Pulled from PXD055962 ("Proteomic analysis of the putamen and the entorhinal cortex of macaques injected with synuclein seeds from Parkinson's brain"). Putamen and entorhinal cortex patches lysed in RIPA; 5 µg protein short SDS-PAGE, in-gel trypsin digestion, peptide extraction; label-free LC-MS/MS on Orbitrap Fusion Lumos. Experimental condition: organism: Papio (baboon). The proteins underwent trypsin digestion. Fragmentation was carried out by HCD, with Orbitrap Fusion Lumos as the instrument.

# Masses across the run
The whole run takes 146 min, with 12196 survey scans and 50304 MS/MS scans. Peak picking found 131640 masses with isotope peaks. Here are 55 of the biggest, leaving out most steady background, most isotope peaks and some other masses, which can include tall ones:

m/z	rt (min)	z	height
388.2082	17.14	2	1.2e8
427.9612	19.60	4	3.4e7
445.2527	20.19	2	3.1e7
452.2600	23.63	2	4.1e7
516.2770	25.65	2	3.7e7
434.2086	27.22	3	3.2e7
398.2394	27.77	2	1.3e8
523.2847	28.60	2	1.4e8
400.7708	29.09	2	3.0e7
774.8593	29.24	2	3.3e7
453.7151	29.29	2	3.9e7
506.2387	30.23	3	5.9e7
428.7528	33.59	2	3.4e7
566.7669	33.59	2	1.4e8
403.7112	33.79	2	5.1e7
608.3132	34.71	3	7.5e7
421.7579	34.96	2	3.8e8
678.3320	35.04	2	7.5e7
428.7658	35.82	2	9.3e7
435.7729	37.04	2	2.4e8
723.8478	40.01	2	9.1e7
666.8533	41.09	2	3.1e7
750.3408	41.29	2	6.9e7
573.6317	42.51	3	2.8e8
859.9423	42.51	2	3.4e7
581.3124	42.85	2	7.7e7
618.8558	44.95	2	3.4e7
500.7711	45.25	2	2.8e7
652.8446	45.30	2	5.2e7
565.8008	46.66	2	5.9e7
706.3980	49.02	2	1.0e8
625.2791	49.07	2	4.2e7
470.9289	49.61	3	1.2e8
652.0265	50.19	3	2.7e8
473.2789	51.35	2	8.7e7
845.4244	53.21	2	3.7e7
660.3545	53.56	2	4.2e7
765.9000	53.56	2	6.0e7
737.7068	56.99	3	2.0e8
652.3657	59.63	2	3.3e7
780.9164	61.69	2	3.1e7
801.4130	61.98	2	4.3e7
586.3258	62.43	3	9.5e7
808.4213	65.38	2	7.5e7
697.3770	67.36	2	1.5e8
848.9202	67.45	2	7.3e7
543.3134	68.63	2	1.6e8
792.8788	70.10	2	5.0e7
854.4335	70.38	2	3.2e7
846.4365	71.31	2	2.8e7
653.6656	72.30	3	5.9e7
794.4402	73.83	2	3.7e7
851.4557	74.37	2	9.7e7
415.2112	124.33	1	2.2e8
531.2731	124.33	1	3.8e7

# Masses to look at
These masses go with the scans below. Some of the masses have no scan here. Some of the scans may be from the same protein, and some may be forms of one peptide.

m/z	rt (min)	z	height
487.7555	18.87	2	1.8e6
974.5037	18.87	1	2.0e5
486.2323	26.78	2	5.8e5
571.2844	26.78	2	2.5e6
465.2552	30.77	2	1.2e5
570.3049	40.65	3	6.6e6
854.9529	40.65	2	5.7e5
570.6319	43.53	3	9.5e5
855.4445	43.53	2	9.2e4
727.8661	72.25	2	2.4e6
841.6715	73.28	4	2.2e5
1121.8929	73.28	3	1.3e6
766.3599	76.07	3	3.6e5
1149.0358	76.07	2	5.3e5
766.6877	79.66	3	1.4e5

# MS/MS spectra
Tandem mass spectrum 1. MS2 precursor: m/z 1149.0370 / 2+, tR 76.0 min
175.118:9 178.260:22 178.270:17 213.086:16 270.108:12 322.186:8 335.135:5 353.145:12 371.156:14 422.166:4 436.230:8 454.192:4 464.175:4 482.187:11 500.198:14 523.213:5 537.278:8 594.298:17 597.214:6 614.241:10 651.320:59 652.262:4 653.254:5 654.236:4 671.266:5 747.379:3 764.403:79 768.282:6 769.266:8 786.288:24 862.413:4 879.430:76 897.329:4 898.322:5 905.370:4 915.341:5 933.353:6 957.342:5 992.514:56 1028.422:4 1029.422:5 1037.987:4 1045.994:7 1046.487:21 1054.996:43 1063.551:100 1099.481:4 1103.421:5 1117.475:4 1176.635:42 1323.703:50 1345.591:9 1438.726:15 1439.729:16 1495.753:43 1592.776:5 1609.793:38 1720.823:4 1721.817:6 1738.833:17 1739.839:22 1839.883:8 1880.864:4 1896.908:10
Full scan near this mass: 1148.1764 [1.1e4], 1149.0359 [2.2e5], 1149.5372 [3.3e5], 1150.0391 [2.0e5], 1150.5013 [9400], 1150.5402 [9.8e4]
Peak annotations: 175.12 [y1] | 322.19 [y2] | 436.23 [y3] | 537.28 [y4] | 594.30 [y5] | 651.32 [y6] | 764.40 [y7] | 879.43 [y8] | 992.51 [y9] | 1063.55 [y10] | 1176.64 [y11] | 1323.70 [y12] | 1438.73 [y13] | 1495.75 [y14] | 1609.79 [y15] | 1738.83 [y16] | 1839.88 [y17] | 1896.91 [y18] | 1055.00 [y20 2+] | 747.38 [y7-NH3] | 1592.78 [y15-NH3] | 1720.82 [y16-H2O] | 1721.82 [y16-NH3] | 1045.99 [y20-H2O 2+] | 1046.49 [y20-NH3 2+] | 957.34 [b10-NH3] | 1103.42 [b11-H2O] | 213.09 [PD internal] | 270.11 [PDG internal] | 371.16 [TPDG internal] | 500.20 [PDGTE internal] | 614.24 [PDGTEN internal] | 1439.73 [y13 M+1] | 1739.84 [y16 M+1]
Rank 1: STPDGTENGDFLALDLGGTNFR
Confidence: very strong

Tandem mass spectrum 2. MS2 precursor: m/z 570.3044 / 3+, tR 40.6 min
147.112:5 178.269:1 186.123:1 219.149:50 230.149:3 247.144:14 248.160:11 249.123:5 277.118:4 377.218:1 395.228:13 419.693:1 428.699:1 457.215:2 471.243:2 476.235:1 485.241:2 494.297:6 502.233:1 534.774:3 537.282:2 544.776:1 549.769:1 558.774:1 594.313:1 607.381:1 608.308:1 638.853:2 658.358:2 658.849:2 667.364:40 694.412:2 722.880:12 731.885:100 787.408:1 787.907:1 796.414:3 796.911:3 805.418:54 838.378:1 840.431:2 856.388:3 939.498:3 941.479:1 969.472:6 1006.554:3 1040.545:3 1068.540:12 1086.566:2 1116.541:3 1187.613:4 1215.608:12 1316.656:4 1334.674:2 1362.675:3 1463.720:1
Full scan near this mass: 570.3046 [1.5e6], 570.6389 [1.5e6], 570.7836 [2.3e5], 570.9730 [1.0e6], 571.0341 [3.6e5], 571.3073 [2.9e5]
Peak annotations: 147.11 [y1] | 248.16 [y2] | 395.23 [y3] | 494.30 [y4] | 607.38 [y5] | 694.41 [y6] | 1006.55 [y9] | 638.85 [y11 2+] | 667.36 [y12 2+] | 731.89 [y13 2+] | 805.42 [y14 2+] | 537.28 [y14 3+] | 247.14 [b2] | 1215.61 [b11] | 608.31 [b11 2+] | 230.15 [y2-H2O] | 377.22 [y3-H2O] | 658.36 [y12-H2O 2+] | 658.85 [y12-NH3 2+] | 722.88 [y13-H2O 2+] | 796.41 [y14-H2O 2+] | 796.91 [y14-NH3 2+] | 219.15 [a2] | 1187.61 [a11] | 249.12 [FT internal] | 277.12 [FE internal] | 457.22 [EGNR internal]
Rank 1: VFEGNRPTNSIVFTK
Confidence: very strong

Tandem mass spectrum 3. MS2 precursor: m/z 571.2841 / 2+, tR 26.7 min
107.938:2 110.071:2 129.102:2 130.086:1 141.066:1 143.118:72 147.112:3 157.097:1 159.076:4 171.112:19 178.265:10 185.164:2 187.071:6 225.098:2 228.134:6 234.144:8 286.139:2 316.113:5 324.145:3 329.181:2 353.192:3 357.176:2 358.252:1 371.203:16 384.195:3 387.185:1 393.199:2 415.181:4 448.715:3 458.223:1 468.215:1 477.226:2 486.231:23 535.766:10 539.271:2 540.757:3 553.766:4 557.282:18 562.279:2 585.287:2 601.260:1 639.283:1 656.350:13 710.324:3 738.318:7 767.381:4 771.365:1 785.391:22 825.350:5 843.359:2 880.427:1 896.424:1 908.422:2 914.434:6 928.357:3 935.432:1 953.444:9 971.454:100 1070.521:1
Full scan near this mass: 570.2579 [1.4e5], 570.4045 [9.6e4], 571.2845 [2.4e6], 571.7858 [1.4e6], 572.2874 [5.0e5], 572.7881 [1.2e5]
Peak annotations: 147.11 [y1] | 234.14 [y2] | 371.20 [y3] | 557.28 [y4] | 656.35 [y5] | 785.39 [y6] | 393.20 [y6 2+] | 914.43 [y7] | 971.45 [y8] | 486.23 [y8 2+] | 1070.52 [y9] | 535.77 [y9 2+] | 171.11 [b2] | 228.13 [b3] | 357.18 [b4] | 585.29 [b6] | 771.37 [b7] | 908.42 [b8] | 129.10 [y1-H2O] | 130.09 [y1-NH3] | 353.19 [y3-H2O] | 539.27 [y4-H2O] | 767.38 [y6-H2O] | 384.20 [y6-H2O 2+] | 896.42 [y7-H2O] | 448.72 [y7-H2O 2+] | 953.44 [y8-H2O] | 477.23 [y8-H2O 2+] | 143.12 [a2] | 329.18 [a4] | 880.43 [a8] | 562.28 [precursor-H2O 2+] | 157.10 [VG internal] | 159.08 [GE-CO internal] | 187.07 [GE internal] | 225.10 [HS internal] | 286.14 [VGE internal] | 316.11 [GEE internal] | 324.15 [WH internal] | 415.18 [VGEE internal] | 110.07 [immonium H]
Rank 1: AVGEEVWHSK
Confidence: very strong

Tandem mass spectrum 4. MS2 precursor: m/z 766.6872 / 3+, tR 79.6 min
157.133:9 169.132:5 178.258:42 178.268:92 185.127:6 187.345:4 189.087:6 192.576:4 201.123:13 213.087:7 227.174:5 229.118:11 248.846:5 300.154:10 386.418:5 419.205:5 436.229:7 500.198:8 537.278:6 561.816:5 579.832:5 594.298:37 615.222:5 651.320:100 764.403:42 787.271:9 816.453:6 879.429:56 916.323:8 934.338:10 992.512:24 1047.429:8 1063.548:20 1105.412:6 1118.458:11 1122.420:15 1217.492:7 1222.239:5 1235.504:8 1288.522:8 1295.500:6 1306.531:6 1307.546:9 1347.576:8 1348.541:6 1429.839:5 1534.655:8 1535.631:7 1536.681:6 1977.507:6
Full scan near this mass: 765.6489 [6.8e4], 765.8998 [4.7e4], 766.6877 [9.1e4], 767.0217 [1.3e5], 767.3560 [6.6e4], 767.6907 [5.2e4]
Relative to scan 1, this peptide measures about 0.98 Da heavier. Shared peaks include scan 1's y3, y4, y5, y6, y7, y8, y9 and y10.
Peak annotations: 436.23 [y3] | 537.28 [y4] | 594.30 [y5] | 651.32 [y6] | 764.40 [y7] | 879.43 [y8] | 992.51 [y9] | 1063.55 [y10] | 189.09 [b2] | 1122.42 [b11] | 1235.50 [b12] | 1306.53 [b13] | 1534.66 [b15] | 419.21 [y3-NH3] | 1217.49 [b12-H2O] | 1288.52 [b13-H2O] | 157.13 [LA-CO internal] | 185.13 [LA internal] | 201.12 [LD-CO internal] | 213.09 [PD internal] | 229.12 [LD internal] | 300.15 [ALD internal] | 500.20 [PDGTE internal] | 615.22 [PDGTEN[Deamidated] internal]
Rank 1: STPDGTEN[Deamidated]GDFLALDLGGTNFR
Confidence: moderate

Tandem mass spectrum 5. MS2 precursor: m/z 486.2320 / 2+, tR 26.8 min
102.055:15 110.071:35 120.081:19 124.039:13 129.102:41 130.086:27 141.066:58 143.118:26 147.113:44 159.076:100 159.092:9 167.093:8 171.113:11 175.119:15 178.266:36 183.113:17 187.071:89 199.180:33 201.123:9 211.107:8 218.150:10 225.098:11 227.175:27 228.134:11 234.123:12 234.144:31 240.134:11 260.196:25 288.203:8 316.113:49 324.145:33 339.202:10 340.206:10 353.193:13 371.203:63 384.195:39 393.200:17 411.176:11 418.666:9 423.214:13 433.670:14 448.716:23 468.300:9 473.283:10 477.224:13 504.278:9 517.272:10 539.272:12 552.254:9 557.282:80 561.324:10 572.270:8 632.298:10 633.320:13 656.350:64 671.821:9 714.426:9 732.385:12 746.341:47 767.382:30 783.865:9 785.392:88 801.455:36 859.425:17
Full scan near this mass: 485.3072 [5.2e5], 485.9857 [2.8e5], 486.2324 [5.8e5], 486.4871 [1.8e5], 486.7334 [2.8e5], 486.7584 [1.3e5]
Against scan 3, the neutral mass is about 170.10 Da lighter. Recurring here: scan 3's y1, y2, y3, y4, y5, y6 and y6 2+. Shifted by that mass: that scan's b4 to 187.07 (b2 here).
Peak annotations: 147.11 [y1] | 234.14 [y2] | 371.20 [y3] | 557.28 [y4] | 656.35 [y5] | 785.39 [y6] | 393.20 [y6 2+] | 187.07 [b2] | 316.11 [b3] | 129.10 [y1-H2O] | 130.09 [y1-NH3] | 353.19 [y3-H2O] | 539.27 [y4-H2O] | 767.38 [y6-H2O] | 384.20 [y6-H2O 2+] | 448.72 [y7-H2O 2+] | 159.08 [a2] | 477.22 [precursor-H2O 2+] | 225.10 [HS internal] | 324.15 [WH internal] | 411.18 [WHS internal] | 423.21 [VWH internal] | 552.25 [EVWH internal] | 102.06 [immonium E] | 110.07 [immonium H] | 159.09 [immonium W]
Rank 1: GEEVWHSK
Confidence: very strong

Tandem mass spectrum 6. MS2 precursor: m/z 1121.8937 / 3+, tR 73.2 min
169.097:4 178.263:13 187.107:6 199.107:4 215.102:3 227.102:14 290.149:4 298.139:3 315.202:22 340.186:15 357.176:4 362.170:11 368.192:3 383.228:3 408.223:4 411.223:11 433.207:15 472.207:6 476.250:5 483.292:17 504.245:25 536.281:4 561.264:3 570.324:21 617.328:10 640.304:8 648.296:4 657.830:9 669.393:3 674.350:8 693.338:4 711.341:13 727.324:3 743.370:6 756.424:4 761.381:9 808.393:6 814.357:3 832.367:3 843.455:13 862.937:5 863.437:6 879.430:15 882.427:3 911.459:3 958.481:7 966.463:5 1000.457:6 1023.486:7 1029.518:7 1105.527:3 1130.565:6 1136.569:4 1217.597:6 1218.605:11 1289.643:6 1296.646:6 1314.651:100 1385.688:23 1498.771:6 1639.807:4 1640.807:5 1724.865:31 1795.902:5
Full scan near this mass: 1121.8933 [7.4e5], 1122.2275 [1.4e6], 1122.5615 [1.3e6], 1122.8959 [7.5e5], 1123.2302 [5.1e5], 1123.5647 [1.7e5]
Peak annotations: 315.20 [y3] | 483.29 [y5] | 570.32 [y6] | 669.39 [y7] | 756.42 [y8] | 843.46 [y9] | 958.48 [y10] | 1029.52 [y11] | 1130.57 [y12] | 1217.60 [y13] | 1314.65 [y14] | 657.83 [y14 2+] | 1385.69 [y15] | 1498.77 [y16] | 1724.87 [y18] | 862.94 [y18 2+] | 1795.90 [y19] | 215.10 [b2] | 362.17 [b3] | 433.21 [b4] | 504.25 [b5] | 617.33 [b6] | 674.35 [b7] | 761.38 [b8] | 1296.65 [b15] | 1639.81 [b19] | 743.37 [b8-H2O] | 911.46 [b10-H2O] | 187.11 [a2] | 476.25 [a5] | 169.10 [PA internal] | 199.11 [PE-CO internal] | 227.10 [PE internal] | 290.15 [FAA internal] | 298.14 [APE internal] | 340.19 [PEL internal] | 357.18 [APST internal] | 368.19 [PAAGA internal] | 408.22 [PAPAA internal] | 411.22 [APEL internal] | 863.44 [y18 2+ M+1] | 1640.81 [b19 M+1]
Rank 1: DVFAALGSPAPAAGASGQAPELAPSTADSSVSPAPAK
Confidence: very strong

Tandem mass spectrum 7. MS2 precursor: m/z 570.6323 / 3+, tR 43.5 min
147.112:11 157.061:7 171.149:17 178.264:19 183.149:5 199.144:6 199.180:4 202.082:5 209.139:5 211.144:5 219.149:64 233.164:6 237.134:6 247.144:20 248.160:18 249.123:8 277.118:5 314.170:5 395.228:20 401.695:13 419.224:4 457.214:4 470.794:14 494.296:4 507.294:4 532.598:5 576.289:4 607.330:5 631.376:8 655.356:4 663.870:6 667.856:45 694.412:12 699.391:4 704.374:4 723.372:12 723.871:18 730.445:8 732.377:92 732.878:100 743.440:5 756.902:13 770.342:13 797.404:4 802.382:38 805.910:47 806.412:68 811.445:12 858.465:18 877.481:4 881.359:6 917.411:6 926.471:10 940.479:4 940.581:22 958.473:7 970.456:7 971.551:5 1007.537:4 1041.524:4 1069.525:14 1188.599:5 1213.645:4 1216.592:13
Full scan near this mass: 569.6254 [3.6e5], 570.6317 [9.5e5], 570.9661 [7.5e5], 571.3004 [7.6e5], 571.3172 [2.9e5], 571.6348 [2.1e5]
Compared with scan 2, this peptide measures about 0.98 Da heavier. Shared peaks include scan 2's b2, y1, y2, y3, y4 and y6. Moved by the same mass, divided by the ion's charge: scan 2's b11 to 1216.59, y9 to 1007.54, y12 2+ to 667.86, y13 2+ to 732.38, y14 2+ to 805.91.
Peak annotations: 147.11 [y1] | 248.16 [y2] | 395.23 [y3] | 494.30 [y4] | 694.41 [y6] | 1007.54 [y9] | 667.86 [y12 2+] | 732.38 [y13 2+] | 805.91 [y14 2+] | 247.14 [b2] | 1216.59 [b11] | 723.37 [y13-H2O 2+] | 797.40 [y14-NH3 2+] | 219.15 [a2] | 1188.60 [a11] | 249.12 [FT internal] | 277.12 [FE internal] | 457.21 [EGNR internal] | 723.87 [y13-H2O 2+ M+1] | 732.88 [y13 2+ M+1] | 806.41 [y14 2+ M+1]
Rank 1: VFEGNRPTN[Deamidated]SIVFTK
Confidence: strong
Close rivals: VFEGN[Deamidated]RPTNSIVFTK, very weak

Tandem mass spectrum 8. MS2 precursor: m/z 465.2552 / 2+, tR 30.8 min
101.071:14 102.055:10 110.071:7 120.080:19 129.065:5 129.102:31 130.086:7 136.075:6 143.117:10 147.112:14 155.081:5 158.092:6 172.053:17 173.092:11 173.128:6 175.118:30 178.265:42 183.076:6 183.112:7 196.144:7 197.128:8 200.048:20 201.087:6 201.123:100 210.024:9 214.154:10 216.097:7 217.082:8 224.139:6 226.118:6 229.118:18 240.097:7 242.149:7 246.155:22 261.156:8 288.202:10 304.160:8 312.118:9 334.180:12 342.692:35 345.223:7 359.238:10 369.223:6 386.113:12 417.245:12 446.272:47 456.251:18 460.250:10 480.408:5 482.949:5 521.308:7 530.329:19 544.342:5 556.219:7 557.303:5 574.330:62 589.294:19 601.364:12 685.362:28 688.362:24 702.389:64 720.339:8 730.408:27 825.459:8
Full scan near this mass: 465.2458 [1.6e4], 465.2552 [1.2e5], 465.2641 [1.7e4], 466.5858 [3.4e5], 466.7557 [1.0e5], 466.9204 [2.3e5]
Peak annotations: 175.12 [y1] | 246.16 [y2] | 345.22 [y3] | 460.25 [y4] | 589.29 [y5] | 688.36 [y6] | 242.15 [b2] | 158.09 [y1-NH3] | 224.14 [b2-H2O] | 101.07 [a1] | 214.15 [a2] | 456.25 [precursor-H2O 2+] | 102.06 [immonium E]
Rank 1: QLVEDVAR
Confidence: very strong

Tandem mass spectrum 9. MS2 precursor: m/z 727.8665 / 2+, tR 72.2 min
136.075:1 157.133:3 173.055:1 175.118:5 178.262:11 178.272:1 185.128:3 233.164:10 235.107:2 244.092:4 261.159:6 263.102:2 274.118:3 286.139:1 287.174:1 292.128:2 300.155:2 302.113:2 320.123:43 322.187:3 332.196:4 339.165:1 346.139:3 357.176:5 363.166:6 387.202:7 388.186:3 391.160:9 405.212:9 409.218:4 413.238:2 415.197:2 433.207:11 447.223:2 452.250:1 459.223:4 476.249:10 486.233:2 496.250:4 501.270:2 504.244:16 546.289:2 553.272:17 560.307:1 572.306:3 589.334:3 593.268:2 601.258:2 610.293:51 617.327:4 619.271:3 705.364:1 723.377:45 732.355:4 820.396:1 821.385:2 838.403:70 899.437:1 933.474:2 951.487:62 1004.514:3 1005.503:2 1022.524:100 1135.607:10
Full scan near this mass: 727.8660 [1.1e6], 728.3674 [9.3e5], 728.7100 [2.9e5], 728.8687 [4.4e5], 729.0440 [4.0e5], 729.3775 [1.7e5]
Peak annotations: 175.12 [y1] | 322.19 [y2] | 409.22 [y3] | 496.25 [y4] | 553.27 [y5] | 610.29 [y6] | 723.38 [y7] | 838.40 [y8] | 951.49 [y9] | 476.25 [y9 2+] | 1022.52 [y10] | 1135.61 [y11] | 173.06 [b2] | 320.12 [b3] | 433.21 [b4] | 504.24 [b5] | 617.33 [b6] | 732.36 [b7] | 593.27 [y6-NH3] | 705.36 [y7-H2O] | 820.40 [y8-H2O] | 933.47 [y9-H2O] | 1004.51 [y10-H2O] | 1005.50 [y10-NH3] | 302.11 [b3-H2O] | 415.20 [b4-H2O] | 486.23 [b5-H2O] | 292.13 [a3] | 405.21 [a4] | 589.33 [a6] | 157.13 [IA-CO internal] | 185.13 [IA internal] | 233.16 [FI-CO internal] | 235.11 [SF internal] | 261.16 [FI internal] | 263.10 [DF internal] | 286.14 [DLG internal] | 300.16 [ALD internal] | 332.20 [FIA internal] | 413.24 [IALD internal] | 447.22 [DFIA internal]
Rank 1: GDFIALDLGGSSFR
Confidence: very strong

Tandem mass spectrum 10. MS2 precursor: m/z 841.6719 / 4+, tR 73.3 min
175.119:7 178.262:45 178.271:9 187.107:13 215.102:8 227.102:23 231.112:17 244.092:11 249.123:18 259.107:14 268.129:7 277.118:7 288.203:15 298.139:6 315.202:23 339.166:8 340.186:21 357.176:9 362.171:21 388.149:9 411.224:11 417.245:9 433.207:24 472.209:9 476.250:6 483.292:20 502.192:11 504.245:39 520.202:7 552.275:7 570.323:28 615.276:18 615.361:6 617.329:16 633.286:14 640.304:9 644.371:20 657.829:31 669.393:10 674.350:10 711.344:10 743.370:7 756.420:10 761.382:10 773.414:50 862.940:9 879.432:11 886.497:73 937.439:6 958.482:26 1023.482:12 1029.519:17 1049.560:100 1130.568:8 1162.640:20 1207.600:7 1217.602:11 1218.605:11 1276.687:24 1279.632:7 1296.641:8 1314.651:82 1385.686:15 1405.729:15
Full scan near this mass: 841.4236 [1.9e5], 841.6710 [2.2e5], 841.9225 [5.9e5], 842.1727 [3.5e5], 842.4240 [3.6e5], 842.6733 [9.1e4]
Same neutral mass as scan 6, in a different charge state and at about the same time. The peaks in common include that scan's y10, y11, y12, y13, y14, y14 2+, y15 and y18 2+.
Peak annotations: 315.20 [y3] | 483.29 [y5] | 570.32 [y6] | 669.39 [y7] | 756.42 [y8] | 958.48 [y10] | 1029.52 [y11] | 1130.57 [y12] | 1217.60 [y13] | 1314.65 [y14] | 657.83 [y14 2+] | 1385.69 [y15] | 862.94 [y18 2+] | 215.10 [b2] | 362.17 [b3] | 433.21 [b4] | 504.25 [b5] | 617.33 [b6] | 674.35 [b7] | 761.38 [b8] | 743.37 [b8-H2O] | 1207.60 [b14-H2O] | 187.11 [a2] | 476.25 [a5] | 298.14 [APE internal] | 340.19 [PEL internal] | 357.18 [APST internal] | 411.22 [APEL internal] | 1218.61 [y13 M+1]
Rank 1: DVFAALGSPAPAAGASGQAPELAPSTADSSVSPAPAK
Confidence: very strong
Likely co-fragmented peptide: EFENLYIENLELR (2+), giving 175.12 [y1] | 277.12 [b2] | 288.20 [y2] | 417.25 [y3] | 520.20 [b4] | 633.29 [b5] | 644.37 [y5] | 773.41 [y6] | 886.50 [y7] | 1049.56 [y8] | 1162.64 [y9] | 1276.69 [y10] | 1405.73 [y11]

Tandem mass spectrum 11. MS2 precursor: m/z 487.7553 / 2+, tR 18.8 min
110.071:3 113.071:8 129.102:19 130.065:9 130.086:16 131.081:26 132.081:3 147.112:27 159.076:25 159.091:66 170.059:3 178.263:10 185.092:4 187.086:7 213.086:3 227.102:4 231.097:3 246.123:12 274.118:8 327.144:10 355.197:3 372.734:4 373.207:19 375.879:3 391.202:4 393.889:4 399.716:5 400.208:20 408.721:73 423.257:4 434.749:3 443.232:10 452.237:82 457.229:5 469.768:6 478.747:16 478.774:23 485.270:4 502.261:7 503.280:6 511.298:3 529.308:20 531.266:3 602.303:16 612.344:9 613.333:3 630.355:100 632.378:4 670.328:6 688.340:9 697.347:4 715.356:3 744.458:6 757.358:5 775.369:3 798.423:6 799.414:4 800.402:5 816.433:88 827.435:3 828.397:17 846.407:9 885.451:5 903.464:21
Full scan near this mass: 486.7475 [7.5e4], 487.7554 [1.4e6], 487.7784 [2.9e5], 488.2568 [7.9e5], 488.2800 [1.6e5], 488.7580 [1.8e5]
Peak annotations: 147.11 [y1] | 373.21 [y3] | 529.31 [y4] | 630.36 [y5] | 816.43 [y6] | 408.72 [y6 2+] | 903.46 [y7] | 452.24 [y7 2+] | 159.08 [b2] | 602.30 [b5] | 828.40 [b7] | 129.10 [y1-H2O] | 130.09 [y1-NH3] | 355.20 [y3-H2O] | 511.30 [y4-H2O] | 612.34 [y5-H2O] | 613.33 [y5-NH3] | 798.42 [y6-H2O] | 799.41 [y6-NH3] | 399.72 [y6-H2O 2+] | 400.21 [y6-NH3 2+] | 885.45 [y7-H2O] | 443.23 [y7-H2O 2+] | 327.14 [b3-H2O] | 131.08 [a2] | 800.40 [a7] | 478.75 [precursor-H2O 2+] | 227.10 [PE internal] | 246.12 [SW-CO internal] | 274.12 [SW internal] | 531.27 [SWTR internal] | 159.09 [immonium W]
Rank 1: ASWTRPEK
Confidence: very strong

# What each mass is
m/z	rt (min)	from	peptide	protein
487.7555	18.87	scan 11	ASWTRPEK	NCAM1
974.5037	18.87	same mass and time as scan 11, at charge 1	ASWTRPEK	NCAM1
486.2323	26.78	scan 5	GEEVWHSK	NCAM1
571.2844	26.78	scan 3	AVGEEVWHSK	NCAM1
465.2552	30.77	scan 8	QLVEDVAR	PTPRN2
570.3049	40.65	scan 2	VFEGNRPTNSIVFTK	GPI
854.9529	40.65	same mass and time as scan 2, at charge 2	VFEGNRPTNSIVFTK	GPI
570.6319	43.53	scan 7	VFEGNRPTN[Deamidated]SIVFTK (site uncertain)	GPI
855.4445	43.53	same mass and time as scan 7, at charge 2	VFEGNRPTN[Deamidated]SIVFTK (site uncertain)	GPI
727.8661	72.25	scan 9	GDFIALDLGGSSFR	HK1
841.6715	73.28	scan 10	DVFAALGSPAPAAGASGQAPELAPSTADSSVSPAPAK	NCAM1
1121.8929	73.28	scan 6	DVFAALGSPAPAAGASGQAPELAPSTADSSVSPAPAK	NCAM1
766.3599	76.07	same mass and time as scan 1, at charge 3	STPDGTENGDFLALDLGGTNFR	HK1
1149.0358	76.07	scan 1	STPDGTENGDFLALDLGGTNFR	HK1
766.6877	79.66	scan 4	STPDGTEN[Deamidated]GDFLALDLGGTNFR (uncertain)	HK1, if the peptide is right

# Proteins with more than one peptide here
- Scans 1 and 9: 2 peptides of hexokinase (HK1, A0A096P4Z4, Papio anubis). These scans cover residues 78-91 and 518-539 of its 917 residues. Scan 4 may belong here too.
- Scans 3, 5, 6, 10 and 11: 4 peptides of Neural cell adhesion molecule 1 (NCAM1, A0A2I3NI70, Papio anubis). These scans cover residues 407-414, 602-611 and 1110-1146 of its 1187 residues.